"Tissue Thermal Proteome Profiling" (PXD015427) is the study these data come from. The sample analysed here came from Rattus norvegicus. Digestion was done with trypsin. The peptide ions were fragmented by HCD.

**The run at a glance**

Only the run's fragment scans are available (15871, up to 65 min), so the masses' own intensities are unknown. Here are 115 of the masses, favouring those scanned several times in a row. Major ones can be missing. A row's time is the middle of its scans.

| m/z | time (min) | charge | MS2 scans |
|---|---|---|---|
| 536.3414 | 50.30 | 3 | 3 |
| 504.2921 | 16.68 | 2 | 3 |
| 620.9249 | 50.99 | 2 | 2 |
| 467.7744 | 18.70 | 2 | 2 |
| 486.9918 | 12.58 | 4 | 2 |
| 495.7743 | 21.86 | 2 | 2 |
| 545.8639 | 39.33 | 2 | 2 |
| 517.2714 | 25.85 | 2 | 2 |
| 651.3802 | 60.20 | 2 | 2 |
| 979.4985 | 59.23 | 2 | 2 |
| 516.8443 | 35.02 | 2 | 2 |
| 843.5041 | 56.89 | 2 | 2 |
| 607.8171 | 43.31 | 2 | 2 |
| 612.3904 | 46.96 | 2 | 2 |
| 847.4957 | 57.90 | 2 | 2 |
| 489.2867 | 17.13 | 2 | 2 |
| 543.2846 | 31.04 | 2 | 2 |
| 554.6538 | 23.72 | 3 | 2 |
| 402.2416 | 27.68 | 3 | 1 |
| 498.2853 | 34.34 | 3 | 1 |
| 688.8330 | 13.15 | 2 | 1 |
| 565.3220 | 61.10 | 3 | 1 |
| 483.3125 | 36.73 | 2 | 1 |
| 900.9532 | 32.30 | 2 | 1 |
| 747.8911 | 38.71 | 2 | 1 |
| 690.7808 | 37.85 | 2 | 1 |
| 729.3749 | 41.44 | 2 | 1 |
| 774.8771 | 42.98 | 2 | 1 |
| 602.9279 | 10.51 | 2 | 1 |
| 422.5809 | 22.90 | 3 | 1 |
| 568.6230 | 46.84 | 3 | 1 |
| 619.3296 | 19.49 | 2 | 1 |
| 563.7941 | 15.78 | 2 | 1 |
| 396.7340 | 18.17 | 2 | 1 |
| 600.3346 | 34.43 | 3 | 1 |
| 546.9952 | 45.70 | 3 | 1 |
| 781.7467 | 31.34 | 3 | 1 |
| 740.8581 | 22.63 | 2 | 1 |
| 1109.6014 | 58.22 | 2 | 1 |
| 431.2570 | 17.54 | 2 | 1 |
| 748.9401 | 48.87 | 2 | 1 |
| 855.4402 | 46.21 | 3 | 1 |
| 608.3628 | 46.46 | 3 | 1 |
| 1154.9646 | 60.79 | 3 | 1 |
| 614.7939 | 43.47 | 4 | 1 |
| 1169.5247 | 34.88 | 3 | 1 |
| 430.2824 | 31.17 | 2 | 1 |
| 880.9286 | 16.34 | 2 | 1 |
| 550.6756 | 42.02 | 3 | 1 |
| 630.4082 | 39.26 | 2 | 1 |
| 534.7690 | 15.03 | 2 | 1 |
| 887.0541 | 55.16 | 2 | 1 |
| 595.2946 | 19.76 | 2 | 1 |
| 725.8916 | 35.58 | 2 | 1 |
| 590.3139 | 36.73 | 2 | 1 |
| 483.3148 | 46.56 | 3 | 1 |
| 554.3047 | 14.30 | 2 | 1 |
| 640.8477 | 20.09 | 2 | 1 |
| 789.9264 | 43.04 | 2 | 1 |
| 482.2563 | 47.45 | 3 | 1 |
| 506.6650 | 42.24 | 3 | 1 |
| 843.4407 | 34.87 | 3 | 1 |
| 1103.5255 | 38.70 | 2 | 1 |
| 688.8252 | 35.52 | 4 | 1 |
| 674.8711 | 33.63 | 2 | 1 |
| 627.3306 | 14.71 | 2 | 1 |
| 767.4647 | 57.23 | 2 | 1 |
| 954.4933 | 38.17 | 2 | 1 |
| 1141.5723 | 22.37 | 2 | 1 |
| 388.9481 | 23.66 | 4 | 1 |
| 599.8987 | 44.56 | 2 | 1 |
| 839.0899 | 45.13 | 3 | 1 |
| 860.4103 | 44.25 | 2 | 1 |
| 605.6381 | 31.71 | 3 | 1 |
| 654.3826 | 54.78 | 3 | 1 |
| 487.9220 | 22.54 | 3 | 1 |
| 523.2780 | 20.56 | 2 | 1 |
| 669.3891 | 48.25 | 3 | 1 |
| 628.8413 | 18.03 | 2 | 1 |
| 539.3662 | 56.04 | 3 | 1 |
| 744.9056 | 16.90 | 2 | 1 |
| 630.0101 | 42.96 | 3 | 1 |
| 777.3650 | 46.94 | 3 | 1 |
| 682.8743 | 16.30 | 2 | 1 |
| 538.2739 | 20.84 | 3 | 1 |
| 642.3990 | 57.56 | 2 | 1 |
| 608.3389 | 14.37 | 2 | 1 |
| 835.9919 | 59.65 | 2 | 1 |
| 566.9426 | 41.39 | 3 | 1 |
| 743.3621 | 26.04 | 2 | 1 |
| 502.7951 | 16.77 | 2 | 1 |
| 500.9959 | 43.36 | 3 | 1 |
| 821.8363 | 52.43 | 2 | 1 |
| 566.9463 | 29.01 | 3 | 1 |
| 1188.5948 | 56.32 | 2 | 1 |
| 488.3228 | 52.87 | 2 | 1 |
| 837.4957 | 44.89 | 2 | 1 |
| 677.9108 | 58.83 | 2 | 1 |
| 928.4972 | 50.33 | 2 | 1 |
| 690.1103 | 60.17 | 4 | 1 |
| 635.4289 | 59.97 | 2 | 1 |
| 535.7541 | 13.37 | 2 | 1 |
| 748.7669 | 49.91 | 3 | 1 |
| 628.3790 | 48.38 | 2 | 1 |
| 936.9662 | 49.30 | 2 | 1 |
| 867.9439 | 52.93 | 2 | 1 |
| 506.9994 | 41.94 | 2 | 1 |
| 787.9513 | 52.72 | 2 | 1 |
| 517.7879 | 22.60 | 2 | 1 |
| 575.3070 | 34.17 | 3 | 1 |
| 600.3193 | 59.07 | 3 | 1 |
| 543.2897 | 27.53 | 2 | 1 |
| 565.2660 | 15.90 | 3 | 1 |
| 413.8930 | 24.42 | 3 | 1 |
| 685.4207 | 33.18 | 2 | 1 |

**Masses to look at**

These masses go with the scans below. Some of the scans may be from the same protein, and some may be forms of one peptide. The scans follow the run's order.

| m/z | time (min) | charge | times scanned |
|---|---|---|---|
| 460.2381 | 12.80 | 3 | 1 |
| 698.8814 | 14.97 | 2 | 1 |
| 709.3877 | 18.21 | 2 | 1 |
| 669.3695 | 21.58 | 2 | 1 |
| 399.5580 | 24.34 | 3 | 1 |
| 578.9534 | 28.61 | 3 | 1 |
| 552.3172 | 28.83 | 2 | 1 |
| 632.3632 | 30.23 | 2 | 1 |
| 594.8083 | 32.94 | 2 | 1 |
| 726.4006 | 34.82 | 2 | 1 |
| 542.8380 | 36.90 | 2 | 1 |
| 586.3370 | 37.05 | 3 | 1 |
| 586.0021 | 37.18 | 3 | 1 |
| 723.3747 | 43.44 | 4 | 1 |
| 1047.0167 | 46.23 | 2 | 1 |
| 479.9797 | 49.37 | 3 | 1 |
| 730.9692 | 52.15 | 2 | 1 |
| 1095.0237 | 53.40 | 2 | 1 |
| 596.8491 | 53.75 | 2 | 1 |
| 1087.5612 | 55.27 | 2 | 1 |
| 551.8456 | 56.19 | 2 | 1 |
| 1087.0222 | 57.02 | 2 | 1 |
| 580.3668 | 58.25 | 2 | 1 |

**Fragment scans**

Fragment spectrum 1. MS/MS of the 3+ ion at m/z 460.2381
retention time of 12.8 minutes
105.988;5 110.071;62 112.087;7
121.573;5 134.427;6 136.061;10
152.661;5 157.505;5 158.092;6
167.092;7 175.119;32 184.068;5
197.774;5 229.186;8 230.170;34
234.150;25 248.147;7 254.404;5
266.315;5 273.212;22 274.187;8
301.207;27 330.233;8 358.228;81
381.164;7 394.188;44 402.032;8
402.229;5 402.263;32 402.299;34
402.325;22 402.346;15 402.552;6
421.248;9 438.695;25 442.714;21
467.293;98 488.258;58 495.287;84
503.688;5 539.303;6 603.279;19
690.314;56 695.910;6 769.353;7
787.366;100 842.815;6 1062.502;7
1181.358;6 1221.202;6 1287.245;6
What it could be:
- (tmt)-AGHPPSDGQQR	99%
Source protein: ALF transcription elongation factor 3 (Aff3, A0A8I6GBB7)
Fragment annotation: immonium H 110.071, immonium R-NH3 112.087, y1-NH3 158.092, y1 175.119, intact tag 230.170, b3²⁺ 248.147, a1 273.212, b1 301.207, a2 330.233, b2 358.228, y7²⁺ 394.188, y8²⁺ 442.714, a3 467.293, y4 488.258, b3 495.287, y5 603.279, y6 690.314, y7-H2O 769.353, y7 787.366

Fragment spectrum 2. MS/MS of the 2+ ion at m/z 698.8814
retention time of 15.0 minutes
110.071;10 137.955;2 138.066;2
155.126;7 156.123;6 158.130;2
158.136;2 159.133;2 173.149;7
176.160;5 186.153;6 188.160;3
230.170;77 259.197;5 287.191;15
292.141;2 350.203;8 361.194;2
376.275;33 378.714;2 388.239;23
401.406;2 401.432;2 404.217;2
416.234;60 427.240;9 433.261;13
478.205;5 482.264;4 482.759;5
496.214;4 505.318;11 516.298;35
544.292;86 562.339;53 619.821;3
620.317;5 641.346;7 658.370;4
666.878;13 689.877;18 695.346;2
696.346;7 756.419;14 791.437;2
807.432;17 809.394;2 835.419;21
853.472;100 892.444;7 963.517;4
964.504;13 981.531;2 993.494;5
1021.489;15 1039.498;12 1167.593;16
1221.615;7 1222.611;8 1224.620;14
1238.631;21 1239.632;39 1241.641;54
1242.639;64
What it could be:
- (tmt)-GEQPGHGEK(tmt)	99%
Source protein: Ring finger protein 213 (Rnf213, A0A8I6AKP6)
Fragment annotation: immonium H 110.071, intact tag 230.170, a1 259.197, b1 287.191, internal-PGH 292.141, y4²⁺ 350.203, y1 376.275, y5²⁺ 378.714, a2 388.239, b2 416.234, y6²⁺ 427.240, internal-PGHGE 478.205, y7-H2O²⁺ 482.264, y7-NH3²⁺ 482.759, y2 505.318, a3 516.298, b3 544.292, y3 562.339, b4 641.346, precursor-H2O²⁺ 689.877, y5 756.419, a6 807.432, b6 835.419, y6 853.472, b7 892.444, y7-H2O 963.517, y7-NH3 964.504, y7 981.531, a8 993.494, b8 1021.489

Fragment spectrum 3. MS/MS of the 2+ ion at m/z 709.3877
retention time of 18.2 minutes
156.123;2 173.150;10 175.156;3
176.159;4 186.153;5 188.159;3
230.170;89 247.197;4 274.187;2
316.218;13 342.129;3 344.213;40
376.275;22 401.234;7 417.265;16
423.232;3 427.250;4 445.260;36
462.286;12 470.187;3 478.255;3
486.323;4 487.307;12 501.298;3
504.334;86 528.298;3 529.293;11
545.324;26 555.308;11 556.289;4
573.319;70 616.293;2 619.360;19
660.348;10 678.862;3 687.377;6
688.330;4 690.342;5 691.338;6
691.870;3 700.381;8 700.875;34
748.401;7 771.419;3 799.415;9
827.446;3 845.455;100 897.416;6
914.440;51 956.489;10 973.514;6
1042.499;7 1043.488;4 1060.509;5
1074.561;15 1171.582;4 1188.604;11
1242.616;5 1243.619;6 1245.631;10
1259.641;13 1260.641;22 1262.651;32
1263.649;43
What it could be:
- (tmt)-NTQPEDQK(tmt)	99%
Source protein: Ring finger protein 213 (Rnf213, A0A8I6AKP6)
Fragment annotation: intact tag 230.170, a1 316.218, internal-PED 342.129, b1 344.213, y1 376.275, a2 417.265, y5²⁺ 423.232, b2-H2O 427.250, b2 445.260, internal-QPED 470.187, y6-H2O²⁺ 478.255, y2-H2O 486.323, y2-NH3 487.307, y2 504.334, a3 545.324, b3-H2O 555.308, b3-NH3 556.289, b3 573.319, y3 619.360, precursor-H2O²⁺ 700.381, precursor-NH3²⁺ 700.875, y4 748.401, a5 771.419, b5 799.415, y5-H2O 827.446, y5 845.455, b6-NH3 897.416, b6 914.440, y6-NH3 956.489, y6 973.514, b7 1042.499, y7 1074.561

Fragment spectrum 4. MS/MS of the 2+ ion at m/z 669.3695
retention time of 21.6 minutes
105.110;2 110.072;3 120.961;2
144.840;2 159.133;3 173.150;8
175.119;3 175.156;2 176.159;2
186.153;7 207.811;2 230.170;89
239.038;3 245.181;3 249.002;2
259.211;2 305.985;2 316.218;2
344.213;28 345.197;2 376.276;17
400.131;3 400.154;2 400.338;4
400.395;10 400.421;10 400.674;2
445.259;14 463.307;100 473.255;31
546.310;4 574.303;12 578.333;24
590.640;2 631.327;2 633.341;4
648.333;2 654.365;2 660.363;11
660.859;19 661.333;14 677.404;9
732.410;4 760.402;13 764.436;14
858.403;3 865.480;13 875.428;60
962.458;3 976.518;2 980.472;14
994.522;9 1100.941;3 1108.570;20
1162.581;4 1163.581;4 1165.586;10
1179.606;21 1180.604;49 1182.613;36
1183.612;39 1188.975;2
What it could be:
- (tmt)-NETSVDSK(tmt)	99%
Source protein: Caspase-3 (Casp3, P55213)
Fragment annotation: intact tag 230.170, a1 316.218, b1 344.213, y1 376.276, a2 445.259, y2 463.307, b2 473.255, a3 546.310, b3 574.303, y3 578.333, a4 633.341, precursor-H2O²⁺ 660.363, precursor-NH3²⁺ 660.859, b4 661.333, y4 677.404, a5 732.410, b5 760.402, y5 764.436, b6-NH3 858.403, y6 865.480, b6 875.428, b7 962.458, y7-H2O 976.518, y7 994.522

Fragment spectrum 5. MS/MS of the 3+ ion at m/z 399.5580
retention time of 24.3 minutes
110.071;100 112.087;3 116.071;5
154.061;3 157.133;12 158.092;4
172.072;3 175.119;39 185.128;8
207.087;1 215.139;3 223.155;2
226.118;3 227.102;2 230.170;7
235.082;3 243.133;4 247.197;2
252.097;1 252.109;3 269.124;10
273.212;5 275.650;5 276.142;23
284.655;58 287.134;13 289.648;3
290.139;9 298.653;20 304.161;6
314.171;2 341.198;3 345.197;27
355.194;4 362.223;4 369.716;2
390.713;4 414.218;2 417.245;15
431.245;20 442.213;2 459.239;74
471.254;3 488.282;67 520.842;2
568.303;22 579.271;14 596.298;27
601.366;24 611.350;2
What it could be:
- (tmt)-DNHLAIER	99%
Source protein: Band 4.1-like protein 1 (Epb41l1, Q9WTP0)
Fragment annotation: immonium H 110.071, immonium R-NH3 112.087, internal-LA-CO 157.133, y1-NH3 158.092, y1 175.119, internal-LA 185.128, internal-IE-CO 215.139, intact tag 230.170, internal-IE 243.133, internal-NH 252.109, y2-NH3 287.134, b3-H2O²⁺ 289.648, b3-NH3²⁺ 290.139, b3²⁺ 298.653, y2 304.161, internal-AIE 314.171, b1 345.197, b4²⁺ 355.194, y6²⁺ 369.716, b5²⁺ 390.713, y3 417.245, a2 431.245, b2-NH3 442.213, b2 459.239, y4-NH3 471.254, y4 488.282, a3 568.303, b3-NH3 579.271, b3 596.298, y5 601.366

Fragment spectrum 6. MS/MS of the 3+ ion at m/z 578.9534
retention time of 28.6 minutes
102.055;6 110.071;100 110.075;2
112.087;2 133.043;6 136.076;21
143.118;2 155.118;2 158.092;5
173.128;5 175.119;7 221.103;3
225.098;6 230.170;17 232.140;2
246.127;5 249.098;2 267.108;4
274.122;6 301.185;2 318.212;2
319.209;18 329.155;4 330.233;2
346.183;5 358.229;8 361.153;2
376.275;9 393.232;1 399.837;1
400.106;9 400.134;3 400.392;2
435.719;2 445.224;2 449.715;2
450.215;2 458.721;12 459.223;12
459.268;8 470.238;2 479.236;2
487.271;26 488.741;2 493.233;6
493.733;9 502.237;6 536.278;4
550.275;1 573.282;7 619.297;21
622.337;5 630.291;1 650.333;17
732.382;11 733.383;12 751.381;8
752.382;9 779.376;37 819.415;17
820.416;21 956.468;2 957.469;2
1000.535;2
What it could be:
- (tmt)-QEYEHSIC(cam)INGR	99%
Source protein: Complement factor H (Cfh, Q91YB6)
Fragment annotation: immonium E 102.055, immonium H 110.071, immonium R-NH3 112.087, immonium C(cam) 133.043, immonium Y 136.076, y1-NH3 158.092, y1 175.119, internal-HS 225.098, intact tag 230.170, y2 232.140, internal-IC(cam)-CO 246.127, internal-EH-H2O 249.098, internal-EH 267.108, internal-IC(cam) 274.122, y3-NH3 329.155, a1 330.233, y3 346.183, b1 358.229, internal-SIC(cam) 361.153, b5-H2O²⁺ 449.715, b5²⁺ 458.721, b5²⁺ 13C 459.223, y4 459.268, b2 487.271, b6-H2O²⁺ 493.233, b6²⁺ 502.237, precursor-NH3³⁺ 573.282, y5 619.297, a3 622.337, b3 650.333, y6 732.382, a4 751.381, b4 779.376, y7 819.415, y8 956.468, y8 13C 957.469

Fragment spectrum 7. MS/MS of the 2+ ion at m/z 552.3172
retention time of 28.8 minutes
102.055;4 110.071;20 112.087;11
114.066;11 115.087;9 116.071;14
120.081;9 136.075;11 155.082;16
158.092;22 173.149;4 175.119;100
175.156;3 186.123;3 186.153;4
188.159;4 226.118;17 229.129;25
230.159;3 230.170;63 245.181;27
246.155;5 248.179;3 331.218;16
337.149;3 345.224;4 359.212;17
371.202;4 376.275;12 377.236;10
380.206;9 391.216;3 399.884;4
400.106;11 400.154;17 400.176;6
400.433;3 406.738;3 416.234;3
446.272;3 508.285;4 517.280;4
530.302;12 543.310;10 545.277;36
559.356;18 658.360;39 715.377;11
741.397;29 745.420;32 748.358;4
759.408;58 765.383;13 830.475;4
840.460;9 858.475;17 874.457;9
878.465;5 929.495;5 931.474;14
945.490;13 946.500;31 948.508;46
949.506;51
What it could be:
- (tmt)-EGELTVAR	99%
Source protein: Lamin B2 (Lmnb2, D3ZLC1)
Fragment annotation: immonium E 102.055, immonium R-NH3 112.087, y1-NH3 158.092, y1 175.119, y2-NH3 229.129, intact tag 230.170, y2 246.155, a1 331.218, y3 345.224, b1 359.212, b2 416.234, y4 446.272, a3 517.280, precursor-H2O²⁺ 543.310, b3 545.277, y5 559.356, b4 658.360, b5-H2O 741.397, y7 745.420, b5 759.408, b6-H2O 840.460, b6 858.475

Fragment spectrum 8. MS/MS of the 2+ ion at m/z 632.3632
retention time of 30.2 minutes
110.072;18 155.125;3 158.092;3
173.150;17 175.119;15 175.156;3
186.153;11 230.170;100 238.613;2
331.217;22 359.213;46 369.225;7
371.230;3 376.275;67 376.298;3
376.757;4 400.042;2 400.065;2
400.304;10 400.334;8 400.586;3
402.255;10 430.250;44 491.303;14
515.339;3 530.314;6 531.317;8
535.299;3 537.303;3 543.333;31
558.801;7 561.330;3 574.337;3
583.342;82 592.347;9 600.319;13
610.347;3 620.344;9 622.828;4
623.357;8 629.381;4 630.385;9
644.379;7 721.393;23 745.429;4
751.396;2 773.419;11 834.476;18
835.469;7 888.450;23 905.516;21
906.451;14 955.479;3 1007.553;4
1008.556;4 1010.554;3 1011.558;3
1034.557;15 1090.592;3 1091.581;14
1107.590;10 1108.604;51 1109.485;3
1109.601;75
What it could be:
- (tmt)-EALTEDK(tmt)	99%
Source protein: Ubiquitin-like modifier-activating enzyme 1 (Uba1, Q5U300)
Fragment annotation: intact tag 230.170, a1 331.217, b1 359.213, y1 376.275, a2 402.255, b2 430.250, y2 491.303, a3 515.339, b3 543.333, y3 620.344, precursor-H2O²⁺ 623.357, b4 644.379, y4 721.393, a5 745.429, b5 773.419, y5 834.476, b6 888.450, y6 905.516

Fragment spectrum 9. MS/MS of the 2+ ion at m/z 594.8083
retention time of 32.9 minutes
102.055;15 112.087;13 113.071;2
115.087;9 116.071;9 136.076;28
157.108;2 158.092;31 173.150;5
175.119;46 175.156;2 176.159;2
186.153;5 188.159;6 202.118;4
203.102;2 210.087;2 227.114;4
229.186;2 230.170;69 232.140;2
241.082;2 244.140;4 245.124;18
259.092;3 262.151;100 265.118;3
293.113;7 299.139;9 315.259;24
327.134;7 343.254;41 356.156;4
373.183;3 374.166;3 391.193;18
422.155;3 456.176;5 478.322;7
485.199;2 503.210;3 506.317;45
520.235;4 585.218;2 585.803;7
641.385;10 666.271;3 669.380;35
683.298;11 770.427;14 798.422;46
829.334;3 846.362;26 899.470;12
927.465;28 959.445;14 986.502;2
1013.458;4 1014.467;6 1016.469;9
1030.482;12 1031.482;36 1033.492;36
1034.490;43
What it could be:
- (tmt)-LYYEESR	99%
Source protein: Complement factor H (Cfh, Q91YB6)
Fragment annotation: immonium E 102.055, immonium R-NH3 112.087, immonium Y 136.076, y1-H2O 157.108, y1-NH3 158.092, y1 175.119, intact tag 230.170, internal-EE-H2O 241.082, y2-H2O 244.140, y2-NH3 245.124, internal-EE 259.092, y2 262.151, internal-YE-CO 265.118, internal-YE 293.113, internal-YY-CO 299.139, a1 315.259, internal-YY 327.134, b1 343.254, y3-H2O 373.183, y3-NH3 374.166, y3 391.193, internal-YEE 422.155, internal-YYE 456.176, a2 478.322, y4-NH3 503.210, b2 506.317, y4 520.235, internal-YYEE 585.218, precursor-H2O²⁺ 585.803, a3 641.385, y5-NH3 666.271, b3 669.380, y5 683.298, a4 770.427, b4 798.422, y6-NH3 829.334, y6 846.362, a5 899.470, b5 927.465

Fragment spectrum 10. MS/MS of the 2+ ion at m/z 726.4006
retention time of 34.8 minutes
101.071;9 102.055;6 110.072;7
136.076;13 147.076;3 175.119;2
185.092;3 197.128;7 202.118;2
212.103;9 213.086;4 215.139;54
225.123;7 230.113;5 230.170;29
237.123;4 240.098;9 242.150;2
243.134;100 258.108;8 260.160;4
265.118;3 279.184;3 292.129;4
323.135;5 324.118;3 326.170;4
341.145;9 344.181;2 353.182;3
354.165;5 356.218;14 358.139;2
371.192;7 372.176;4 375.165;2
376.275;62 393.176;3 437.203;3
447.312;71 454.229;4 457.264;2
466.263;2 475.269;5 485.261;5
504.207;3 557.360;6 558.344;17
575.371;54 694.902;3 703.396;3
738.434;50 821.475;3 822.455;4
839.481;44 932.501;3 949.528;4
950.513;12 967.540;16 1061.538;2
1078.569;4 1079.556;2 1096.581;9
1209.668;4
What it could be:
- LELEQTYQAK(tmt)	99%
Source protein: Lamin B2 (Lmnb2, D3ZLC1)
Fragment annotation: immonium Q 101.071, immonium E 102.055, immonium Y 136.076, internal-QT-CO 202.118, internal-QT-H2O 212.103, a2 215.139, b2-H2O 225.123, internal-QT 230.113, intact tag 230.170, internal-TY-CO 237.123, internal-EQ-H2O 240.098, b2 243.134, internal-EQ 258.108, internal-TY 265.118, internal-YQ 292.129, internal-LEQ-H2O 353.182, internal-ELE-H2O 354.165, b3 356.218, internal-LEQ 371.192, internal-ELE 372.176, internal-QTY-H2O 375.165, y1 376.275, internal-QTY 393.176, y2 447.312, a4 457.264, y6-H2O²⁺ 475.269, b4 485.261, y3-H2O 557.360, y3-NH3 558.344, y3 575.371, y4 738.434, y5-H2O 821.475, y5-NH3 822.455, y5 839.481, y6-H2O 949.528, y6-NH3 950.513, y6 967.540, y7-H2O 1078.569, y7-NH3 1079.556, y7 1096.581, y8 1209.668

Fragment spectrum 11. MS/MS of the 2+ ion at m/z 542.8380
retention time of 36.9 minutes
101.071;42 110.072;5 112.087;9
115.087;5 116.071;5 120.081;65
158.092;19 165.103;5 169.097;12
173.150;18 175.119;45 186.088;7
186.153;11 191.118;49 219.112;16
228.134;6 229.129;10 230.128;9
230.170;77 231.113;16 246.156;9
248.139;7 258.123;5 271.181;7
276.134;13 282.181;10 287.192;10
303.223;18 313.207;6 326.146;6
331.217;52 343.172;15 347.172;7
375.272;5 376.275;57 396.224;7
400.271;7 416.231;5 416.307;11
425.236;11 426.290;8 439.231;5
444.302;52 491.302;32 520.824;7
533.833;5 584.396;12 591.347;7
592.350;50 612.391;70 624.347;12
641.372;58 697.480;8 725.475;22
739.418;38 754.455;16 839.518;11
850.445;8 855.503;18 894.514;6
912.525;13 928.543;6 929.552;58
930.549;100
What it could be:
- (tmt)-TLPAINAR	99%
Source protein: Ring finger protein 213 (Rnf213, A0A8I6AKP6)
Fragment annotation: immonium R-NH3 112.087, y1-NH3 158.092, y1 175.119, y2-NH3 229.129, intact tag 230.170, y2 246.156, internal-LPA 282.181, a1 303.223, b1 331.217, y3-NH3 343.172, internal-PAIN 396.224, a2 416.307, b2-H2O 426.290, b2 444.302, precursor-H2O²⁺ 533.833, a4 584.396, b4 612.391, y6-NH3 624.347, y6 641.372, a5 697.480, b5 725.475, y7 754.455, b6 839.518

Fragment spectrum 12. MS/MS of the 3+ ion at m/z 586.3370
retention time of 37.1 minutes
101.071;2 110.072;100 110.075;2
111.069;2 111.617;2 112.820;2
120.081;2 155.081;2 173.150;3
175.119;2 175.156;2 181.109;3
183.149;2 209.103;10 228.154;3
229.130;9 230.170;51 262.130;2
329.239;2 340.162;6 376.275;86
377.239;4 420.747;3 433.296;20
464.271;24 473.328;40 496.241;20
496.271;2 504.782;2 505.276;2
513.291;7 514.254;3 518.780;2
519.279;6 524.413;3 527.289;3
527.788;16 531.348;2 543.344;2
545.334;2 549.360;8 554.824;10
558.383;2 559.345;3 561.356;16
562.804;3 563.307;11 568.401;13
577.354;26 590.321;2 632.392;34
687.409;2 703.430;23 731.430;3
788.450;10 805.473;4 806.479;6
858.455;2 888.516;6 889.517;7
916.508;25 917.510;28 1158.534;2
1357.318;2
What it could be:
- (tmt)-FSLPGGQHAAQGK(tmt) as its M+1 isotope	99%
Source protein: Lipase maturation factor (rCG_34458, A6HD36)
Fragment annotation: immonium Q 101.071, immonium H 110.072, immonium F 120.081, internal-PG 155.081, internal-HA-CO 181.109, internal-HA 209.103, intact tag 230.170, internal-PGGQ 340.162, y1 376.275, b1 377.239, y6²⁺ 420.747, y2 433.296, b2 464.271, y8²⁺ 513.291, b8²⁺ 527.289, b8²⁺ 13C 527.788, y3-H2O 543.344, a3 549.360, b3-H2O 559.345, y3 561.356, b9²⁺ 562.804, b9²⁺ 13C 563.307, b3 577.354, y10²⁺ 590.321, y4 632.392, y5 703.430, b5 731.430, b6 788.450, a7 888.516, a7 13C 889.517, b7 916.508, b7 13C 917.510

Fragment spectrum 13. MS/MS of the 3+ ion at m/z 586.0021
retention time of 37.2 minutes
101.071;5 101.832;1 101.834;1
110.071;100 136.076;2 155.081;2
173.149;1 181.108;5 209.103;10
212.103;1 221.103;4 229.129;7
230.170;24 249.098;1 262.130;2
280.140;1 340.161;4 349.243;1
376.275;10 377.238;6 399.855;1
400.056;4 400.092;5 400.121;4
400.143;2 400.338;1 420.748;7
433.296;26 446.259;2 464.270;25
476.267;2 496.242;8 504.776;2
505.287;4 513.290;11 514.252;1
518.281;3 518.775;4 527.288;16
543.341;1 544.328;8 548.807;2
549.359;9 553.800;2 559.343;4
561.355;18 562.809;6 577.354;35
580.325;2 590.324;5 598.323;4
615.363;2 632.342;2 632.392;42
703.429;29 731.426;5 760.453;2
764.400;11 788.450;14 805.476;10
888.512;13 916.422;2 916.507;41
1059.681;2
What it could be:
- (tmt)-FSLPGGQHAAQGK(tmt)	99%
Source protein: Lipase maturation factor (rCG_34458, A6HD36)
Fragment annotation: immonium Q 101.071, immonium H 110.071, internal-PG 155.081, internal-HA-CO 181.108, internal-HA 209.103, internal-PGG 212.103, intact tag 230.170, internal-HAA 280.140, internal-PGGQ 340.161, a1 349.243, y1 376.275, b1 377.238, y6²⁺ 420.748, y2 433.296, b2-H2O 446.259, b2 464.270, y7-NH3²⁺ 476.267, y8-NH3²⁺ 504.776, y8²⁺ 513.290, b8-H2O²⁺ 518.281, b8-NH3²⁺ 518.775, b8²⁺ 527.288, y3-H2O 543.341, y3-NH3 544.328, a3 549.359, b9-H2O²⁺ 553.800, b3-H2O 559.343, y3 561.355, b9²⁺ 562.809, b3 577.354, precursor-NH3³⁺ 580.325, y10²⁺ 590.324, b10²⁺ 598.323, y4-NH3 615.363, y4 632.392, y5 703.429, b5 731.426, a6 760.453, b6 788.450, a7 888.512, b7 916.507

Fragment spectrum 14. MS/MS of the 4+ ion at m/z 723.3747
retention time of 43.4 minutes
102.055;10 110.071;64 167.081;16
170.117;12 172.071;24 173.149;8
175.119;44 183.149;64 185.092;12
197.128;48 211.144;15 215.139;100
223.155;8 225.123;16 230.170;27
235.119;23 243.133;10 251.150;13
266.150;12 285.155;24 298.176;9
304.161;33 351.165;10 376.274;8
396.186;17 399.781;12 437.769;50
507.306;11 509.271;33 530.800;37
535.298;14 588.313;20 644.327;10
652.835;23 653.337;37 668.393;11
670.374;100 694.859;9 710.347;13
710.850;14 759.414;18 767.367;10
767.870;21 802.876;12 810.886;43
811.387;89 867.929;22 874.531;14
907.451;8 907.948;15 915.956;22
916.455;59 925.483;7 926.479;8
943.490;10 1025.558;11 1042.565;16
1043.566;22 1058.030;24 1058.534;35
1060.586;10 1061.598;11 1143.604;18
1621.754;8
What it could be:
- EIGNLLHPSVPISNDEDADNK(tmt)VER	90%
Source protein: Serine--tRNA ligase, cytoplasmic (Sars1, Q6P799)
Fragment annotation: a1 102.055, immonium H 110.071, internal-PS-H2O 167.081, internal-GN 172.071, y1 175.119, internal-PI-CO 183.149, internal-PS 185.092, internal-VP 197.128, internal-PI 211.144, a2 215.139, internal-LH-CO 223.155, b2-H2O 225.123, intact tag 230.170, internal-HP 235.119, b2 243.133, internal-LH 251.150, internal-IGN 285.155, internal-PIS 298.176, y2 304.161, b4-H2O 396.186, y5²⁺ 437.769, b5-H2O 509.271, y8²⁺ 588.313, y9-NH3²⁺ 644.327, y9²⁺ 652.835, y9²⁺ 13C 653.337, b13-H2O²⁺ 670.374, y10²⁺ 710.347, y10²⁺ 13C 710.850, b7-H2O 759.414, y11²⁺ 767.367, y12²⁺ 810.886, y5 874.531, b9-H2O 943.490, b10-H2O 1042.565, b10 1060.586, b10 13C 1061.598

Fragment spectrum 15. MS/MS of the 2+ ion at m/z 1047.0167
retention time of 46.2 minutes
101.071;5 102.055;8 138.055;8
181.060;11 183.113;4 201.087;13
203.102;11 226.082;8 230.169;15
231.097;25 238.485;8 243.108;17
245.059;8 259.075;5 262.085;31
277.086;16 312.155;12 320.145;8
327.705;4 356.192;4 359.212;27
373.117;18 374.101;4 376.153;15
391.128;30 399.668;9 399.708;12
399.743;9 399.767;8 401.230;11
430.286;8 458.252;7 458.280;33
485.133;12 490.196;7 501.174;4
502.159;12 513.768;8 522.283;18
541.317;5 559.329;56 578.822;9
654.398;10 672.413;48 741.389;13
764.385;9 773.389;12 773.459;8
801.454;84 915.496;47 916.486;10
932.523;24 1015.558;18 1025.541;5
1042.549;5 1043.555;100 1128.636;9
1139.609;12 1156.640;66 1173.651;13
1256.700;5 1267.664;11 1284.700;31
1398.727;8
What it could be:
- (tmt)-EVTLENQLQNM(ox)EVTEA	99%
Source protein: Serine--tRNA ligase, cytoplasmic (Sars1, Q6P799)
Fragment annotation: immonium Q 101.071, immonium E 102.055, y2-H2O 201.087, internal-TE-CO 203.102, intact tag 230.169, internal-TE 231.097, internal-NQ 243.108, internal-M(ox)E-H2O 259.075, internal-NM(ox) 262.085, internal-M(ox)E 277.086, y3 320.145, internal-NQL 356.192, b1 359.212, internal-NM(ox)E-H2O 373.117, internal-M(ox)EV 376.153, internal-NM(ox)E 391.128, a2 430.286, b2 458.280, internal-NM(ox)EV 490.196, b3-H2O 541.317, b3 559.329, b4-H2O 654.398, b4 672.413, a5 773.459, b5 801.454, b6 915.496, a7 1015.558, b7-H2O 1025.541, b7 1043.555, b8-NH3 1139.609, b8 1156.640, a9 1256.700, b9-NH3 1267.664, b9 1284.700

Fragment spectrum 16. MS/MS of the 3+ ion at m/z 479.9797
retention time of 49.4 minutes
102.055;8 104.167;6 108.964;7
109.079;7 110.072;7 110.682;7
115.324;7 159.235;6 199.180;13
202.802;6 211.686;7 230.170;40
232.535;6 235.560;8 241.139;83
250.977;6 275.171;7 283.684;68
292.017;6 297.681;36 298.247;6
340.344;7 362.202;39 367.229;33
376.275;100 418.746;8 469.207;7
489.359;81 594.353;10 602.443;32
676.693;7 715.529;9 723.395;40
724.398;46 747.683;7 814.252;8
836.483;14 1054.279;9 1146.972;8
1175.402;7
What it could be:
- (tmt)-HNLELLIK(tmt)	99%
Source protein: MHC class II antigen (BA1, Q5UT87)
Fragment annotation: immonium E 102.055, immonium H 110.072, intact tag 230.170, b2²⁺ 241.139, b3²⁺ 297.681, b4²⁺ 362.202, b1 367.229, y1 376.275, b5²⁺ 418.746, y2 489.359, b3 594.353, y3 602.443, y4 715.529, b4 723.395, b5 836.483

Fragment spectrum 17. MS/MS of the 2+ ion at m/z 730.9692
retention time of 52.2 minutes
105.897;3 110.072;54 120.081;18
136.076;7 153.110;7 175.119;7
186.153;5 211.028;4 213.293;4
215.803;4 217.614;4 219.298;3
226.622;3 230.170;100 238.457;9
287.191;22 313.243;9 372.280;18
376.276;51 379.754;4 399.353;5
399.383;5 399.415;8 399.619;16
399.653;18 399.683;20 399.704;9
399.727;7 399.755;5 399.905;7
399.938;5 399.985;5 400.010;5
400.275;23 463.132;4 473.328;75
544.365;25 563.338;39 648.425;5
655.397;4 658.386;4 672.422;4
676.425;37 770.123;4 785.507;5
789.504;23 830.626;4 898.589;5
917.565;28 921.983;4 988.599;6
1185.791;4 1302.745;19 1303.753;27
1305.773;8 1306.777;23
What it could be:
- (tmt)-GIYIIQAPK(tmt)	99%
Source protein: Ring finger protein 213 (Rnf213, A0A8I6AKP6)
Fragment annotation: immonium Y 136.076, intact tag 230.170, b1 287.191, a2 372.280, y1 376.276, b2 400.275, y2 473.328, y3 544.365, b3 563.338, a4 648.425, y4-NH3 655.397, y4 672.422, b4 676.425, y5 785.507, b5 789.504, y6 898.589, b6 917.565, b7 988.599

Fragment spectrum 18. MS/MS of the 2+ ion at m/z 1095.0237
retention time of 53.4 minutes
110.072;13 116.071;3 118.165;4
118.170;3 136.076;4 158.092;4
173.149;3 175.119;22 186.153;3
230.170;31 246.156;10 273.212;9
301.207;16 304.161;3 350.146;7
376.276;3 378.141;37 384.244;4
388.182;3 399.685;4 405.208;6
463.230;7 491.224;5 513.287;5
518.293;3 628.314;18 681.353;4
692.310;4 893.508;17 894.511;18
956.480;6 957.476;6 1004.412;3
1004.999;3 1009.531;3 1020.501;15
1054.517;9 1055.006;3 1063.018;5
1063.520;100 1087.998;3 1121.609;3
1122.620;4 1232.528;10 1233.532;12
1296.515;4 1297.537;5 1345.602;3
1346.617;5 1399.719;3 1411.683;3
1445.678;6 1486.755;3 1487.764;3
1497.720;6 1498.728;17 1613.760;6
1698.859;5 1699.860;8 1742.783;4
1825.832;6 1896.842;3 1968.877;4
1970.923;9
What it could be:
- (tmt)-AM(ox)EDSC(cam)ELDLVYITER	99%
Source protein: Tensin 1 (Tns1, A0A8I6A656)
Fragment annotation: immonium Y 136.076, y1-NH3 158.092, y1 175.119, intact tag 230.170, a1 273.212, b1 301.207, y2 304.161, b2-CH4SO 384.244, y3-NH3 388.182, y3 405.208, b3-CH4SO 513.287, y4 518.293, b4-CH4SO 628.314, y5 681.353, b4 692.310, y7 893.508, y7 13C 894.511, b7-CH4SO 1004.412, precursor-CH4SO²⁺ 1063.018, y9 1121.609, y9 13C 1122.620, b9-CH4SO 1232.528, b9-CH4SO 13C 1233.532, b9 1296.515, y12 1497.720

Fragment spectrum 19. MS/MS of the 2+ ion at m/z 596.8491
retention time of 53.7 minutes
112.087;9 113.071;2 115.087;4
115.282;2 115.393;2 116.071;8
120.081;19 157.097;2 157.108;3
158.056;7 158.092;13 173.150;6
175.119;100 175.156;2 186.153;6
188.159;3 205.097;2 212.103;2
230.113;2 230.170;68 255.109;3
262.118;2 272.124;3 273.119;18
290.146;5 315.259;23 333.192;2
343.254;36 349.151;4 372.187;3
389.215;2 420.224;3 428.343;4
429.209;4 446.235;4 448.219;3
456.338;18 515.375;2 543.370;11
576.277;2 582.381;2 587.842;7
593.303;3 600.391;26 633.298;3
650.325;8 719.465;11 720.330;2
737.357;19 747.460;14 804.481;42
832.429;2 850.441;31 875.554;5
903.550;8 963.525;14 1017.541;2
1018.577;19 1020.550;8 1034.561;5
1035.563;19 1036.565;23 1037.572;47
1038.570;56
What it could be:
- (tmt)-LLSGFGVDR	99%
Source protein: Tensin 1 (Tns1, A0A8I6A656)
Fragment annotation: immonium R-NH3 112.087, immonium F 120.081, internal-GV 157.097, y1-H2O 157.108, y1-NH3 158.092, y1 175.119, internal-GF 205.097, intact tag 230.170, internal-GFG 262.118, internal-GVD 272.124, y2-NH3 273.119, y2 290.146, a1 315.259, b1 343.254, internal-SGFG 349.151, y3-NH3 372.187, y3 389.215, a2 428.343, y4-NH3 429.209, y4 446.235, b2 456.338, a3 515.375, b3 543.370, y5-NH3 576.277, b4-H2O 582.381, precursor-H2O²⁺ 587.842, y5 593.303, b4 600.391, y6-NH3 633.298, y6 650.325, a5 719.465, y7-NH3 720.330, y7 737.357, b5 747.460, b6 804.481, y8-H2O 832.429, y8 850.441, a7 875.554, b7 903.550, b8 1018.577

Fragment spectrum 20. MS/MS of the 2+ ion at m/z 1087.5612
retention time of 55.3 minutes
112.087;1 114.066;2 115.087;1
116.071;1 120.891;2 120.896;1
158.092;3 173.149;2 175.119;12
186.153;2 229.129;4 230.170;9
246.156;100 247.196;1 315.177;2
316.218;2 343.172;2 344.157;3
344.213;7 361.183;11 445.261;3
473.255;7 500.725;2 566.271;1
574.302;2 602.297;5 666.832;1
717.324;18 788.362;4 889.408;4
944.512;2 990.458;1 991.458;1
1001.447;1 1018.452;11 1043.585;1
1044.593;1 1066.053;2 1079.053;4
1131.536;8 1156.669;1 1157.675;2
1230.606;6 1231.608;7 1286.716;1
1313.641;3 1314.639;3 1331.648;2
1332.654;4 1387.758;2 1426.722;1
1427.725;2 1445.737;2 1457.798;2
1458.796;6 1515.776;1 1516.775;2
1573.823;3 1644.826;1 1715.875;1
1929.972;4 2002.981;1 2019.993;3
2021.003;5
What it could be:
- (tmt)-NEEDATELVTLAQAVN(deam)AR	99%
Source protein: Ubiquitin-like modifier-activating enzyme 1 (Uba1, Q5U300)
Fragment annotation: immonium R-NH3 112.087, y1-NH3 158.092, y1 175.119, y2-NH3 229.129, intact tag 230.170, y2 246.156, a1 316.218, y3-H2O 343.172, y3-NH3 344.157, b1 344.213, y3 361.183, a2 445.261, b2 473.255, a3 574.302, b3 602.297, b4 717.324, b5 788.362, b6 889.408, y9 944.512, a7 990.458, a7 13C 991.458, b7 1018.452, y10 1043.585, y10 13C 1044.593, precursor-NH3²⁺ 1079.053, b8 1131.536, y11 1156.669, b9 1230.606, b9 13C 1231.608, b10-H2O 1313.641, b10-H2O 13C 1314.639, b10 1331.648, b10 13C 1332.654, b11-H2O 1426.722, y14 1457.798, b12 1515.776, b12 13C 1516.775

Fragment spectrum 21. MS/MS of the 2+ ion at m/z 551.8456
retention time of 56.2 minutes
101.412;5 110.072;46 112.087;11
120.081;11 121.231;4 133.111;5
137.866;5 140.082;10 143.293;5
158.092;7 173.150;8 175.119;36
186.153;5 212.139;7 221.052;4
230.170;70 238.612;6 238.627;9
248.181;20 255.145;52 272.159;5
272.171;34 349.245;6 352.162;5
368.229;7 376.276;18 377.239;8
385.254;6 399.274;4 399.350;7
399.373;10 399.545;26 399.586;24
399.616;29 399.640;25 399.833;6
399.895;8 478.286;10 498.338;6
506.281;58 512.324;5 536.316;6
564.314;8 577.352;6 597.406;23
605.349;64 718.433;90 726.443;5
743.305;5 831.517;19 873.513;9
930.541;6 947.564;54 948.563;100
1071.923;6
What it could be:
- (tmt)-FEVILPR	99%
Source protein: Ring finger protein 213 (Rnf213, A0A8I6AKP6)
Fragment annotation: immonium R-NH3 112.087, immonium F 120.081, y1-NH3 158.092, y1 175.119, intact tag 230.170, y2-NH3 255.145, y2 272.171, a1 349.245, y3-NH3 368.229, b1 377.239, y3 385.254, a2 478.286, y4 498.338, b2 506.281, a3 577.352, y5 597.406, b3 605.349, b4 718.433, y6 726.443, b5 831.517

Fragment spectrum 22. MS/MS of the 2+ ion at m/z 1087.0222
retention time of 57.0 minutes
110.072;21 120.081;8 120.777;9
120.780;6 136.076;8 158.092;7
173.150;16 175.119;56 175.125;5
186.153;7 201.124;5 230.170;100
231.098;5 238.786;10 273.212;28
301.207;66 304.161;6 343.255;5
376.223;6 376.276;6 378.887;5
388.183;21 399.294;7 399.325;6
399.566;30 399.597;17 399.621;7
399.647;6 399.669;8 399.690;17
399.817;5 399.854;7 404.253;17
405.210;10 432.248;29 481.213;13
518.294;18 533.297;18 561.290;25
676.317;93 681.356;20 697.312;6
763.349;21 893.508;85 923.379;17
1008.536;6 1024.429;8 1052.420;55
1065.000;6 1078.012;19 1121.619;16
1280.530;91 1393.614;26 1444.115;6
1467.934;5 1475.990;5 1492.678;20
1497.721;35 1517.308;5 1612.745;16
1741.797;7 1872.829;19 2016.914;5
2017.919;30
Against scan 18, the neutral mass is about 16.00 Da lighter. Shared peaks include that scan's y1, y2, y3, y4, y5, y7, y9 and y12. Shifted by that mass: that scan's b4 to 676.317, b9 to 1280.530.
What it could be:
- (tmt)-AMEDSC(cam)ELDLVYITER	99%
Source protein: Tensin 1 (Tns1, A0A8I6A656)
Fragment annotation: immonium Y 136.076, y1-NH3 158.092, y1 175.119, intact tag 230.170, internal-TE 231.098, a1 273.212, b1 301.207, y2 304.161, internal-LVY 376.223, y3-NH3 388.183, a2 404.253, y3 405.210, b2 432.248, y4 518.294, a3 533.297, b3 561.290, b4 676.317, y5 681.356, b5 763.349, y7 893.508, b6 923.379, y8 1008.536, a7 1024.429, b7 1052.420, precursor-H2O²⁺ 1078.012, y9 1121.619, b9 1280.530, b10 1393.614, b11 1492.678, y12 1497.721, y13 1612.745, y14 1741.797, y15 1872.829

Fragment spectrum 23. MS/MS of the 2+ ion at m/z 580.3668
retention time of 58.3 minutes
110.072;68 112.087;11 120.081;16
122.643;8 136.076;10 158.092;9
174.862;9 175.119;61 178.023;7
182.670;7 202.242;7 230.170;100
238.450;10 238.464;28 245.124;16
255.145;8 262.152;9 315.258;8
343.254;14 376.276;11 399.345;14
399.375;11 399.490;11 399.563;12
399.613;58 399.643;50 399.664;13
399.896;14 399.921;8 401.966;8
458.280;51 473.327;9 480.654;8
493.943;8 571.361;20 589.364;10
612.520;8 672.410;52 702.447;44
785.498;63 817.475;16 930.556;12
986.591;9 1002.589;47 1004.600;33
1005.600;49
What it could be:
- (tmt)-IDLTLLSR	99%
Source protein: ALF transcription elongation factor 3 (Aff3, A0A8I6GBB7)
Fragment annotation: immonium R-NH3 112.087, y1-NH3 158.092, y1 175.119, intact tag 230.170, y2-NH3 245.124, y2 262.152, a1 315.258, b1 343.254, b2 458.280, b3 571.361, y5 589.364, b4 672.410, y6 702.447, b5 785.498, y7 817.475

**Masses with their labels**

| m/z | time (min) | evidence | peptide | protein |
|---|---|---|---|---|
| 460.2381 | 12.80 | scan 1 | (tmt)-AGHPPSDGQQR | Aff3 |
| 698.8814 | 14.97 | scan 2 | (tmt)-GEQPGHGEK(tmt) | Rnf213 |
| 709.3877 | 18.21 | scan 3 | (tmt)-NTQPEDQK(tmt) | Rnf213 |
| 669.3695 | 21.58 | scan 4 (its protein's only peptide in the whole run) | (tmt)-NETSVDSK(tmt) | Casp3 (rests on one peptide) |
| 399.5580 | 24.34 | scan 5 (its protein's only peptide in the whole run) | (tmt)-DNHLAIER | Epb41l1 (rests on one peptide) |
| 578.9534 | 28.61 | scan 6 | (tmt)-QEYEHSIC(cam)INGR | Cfh |
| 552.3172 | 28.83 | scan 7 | (tmt)-EGELTVAR | Lmnb2 |
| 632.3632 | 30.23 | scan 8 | (tmt)-EALTEDK(tmt) | Uba1 |
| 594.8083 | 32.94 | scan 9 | (tmt)-LYYEESR | Cfh |
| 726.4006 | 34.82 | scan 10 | LELEQTYQAK(tmt) | Lmnb2 |
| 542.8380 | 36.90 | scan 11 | (tmt)-TLPAINAR | Rnf213 |
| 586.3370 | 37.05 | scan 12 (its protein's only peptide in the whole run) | (tmt)-FSLPGGQHAAQGK(tmt) as its M+1 isotope | Lipase maturation factor (A6HD36) (rests on one peptide) |
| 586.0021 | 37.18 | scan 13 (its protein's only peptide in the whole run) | (tmt)-FSLPGGQHAAQGK(tmt) | Lipase maturation factor (A6HD36) (rests on one peptide) |
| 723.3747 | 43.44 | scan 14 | EIGNLLHPSVPISNDEDADNK(tmt)VER | Sars1 |
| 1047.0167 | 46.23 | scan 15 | (tmt)-EVTLENQLQNM(ox)EVTEA | Sars1 |
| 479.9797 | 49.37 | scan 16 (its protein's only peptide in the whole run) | (tmt)-HNLELLIK(tmt) | BA1 (rests on one peptide) |
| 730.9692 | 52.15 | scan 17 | (tmt)-GIYIIQAPK(tmt) | Rnf213 |
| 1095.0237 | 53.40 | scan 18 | (tmt)-AM(ox)EDSC(cam)ELDLVYITER | Tns1 |
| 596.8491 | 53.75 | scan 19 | (tmt)-LLSGFGVDR | Tns1 |
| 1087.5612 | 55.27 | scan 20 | (tmt)-NEEDATELVTLAQAVN(deam)AR | Uba1 |
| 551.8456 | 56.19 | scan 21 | (tmt)-FEVILPR | Rnf213 |
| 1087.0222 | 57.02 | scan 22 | (tmt)-AMEDSC(cam)ELDLVYITER | Tns1 |
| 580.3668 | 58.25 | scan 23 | (tmt)-IDLTLLSR | Aff3 |

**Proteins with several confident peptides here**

- Scans 1 and 23: 2 peptides of ALF transcription elongation factor 3 (Aff3, A0A8I6GBB7). These scans cover residues 215-225 and 844-851 of its 1301 residues.
- Scans 2, 3, 11, 17 and 21: 5 peptides of Ring finger protein 213 (Rnf213, A0A8I6AKP6). These scans cover residues 247-255, 315-322, 1517-1525, 4648-4655 and 4819-4825 of its 5158 residues.
- Scans 6 and 9: 2 peptides of Complement factor H (Cfh, Q91YB6). These scans cover residues 335-341 and 784-795 of its 1236 residues.
- Scans 7 and 10: 2 peptides of Lamin B2 (Lmnb2, D3ZLC1). These scans cover residues 135-142 and 272-281 of its 640 residues.
- Scans 8 and 20: 2 peptides of Ubiquitin-like modifier-activating enzyme 1 (Uba1, Q5U300). These scans cover residues 351-368 and 437-443 of its 1058 residues.
- Scans 14 and 15: 2 peptides of Serine--tRNA ligase, cytoplasmic (Sars1, Q6P799). These scans cover residues 134-157 and 497-512 of its 512 residues.
- Scans 18, 19 and 22: 2 peptides of Tensin 1 (Tns1, A0A8I6A656). These scans cover residues 179-194 and 616-624 of its 1916 residues.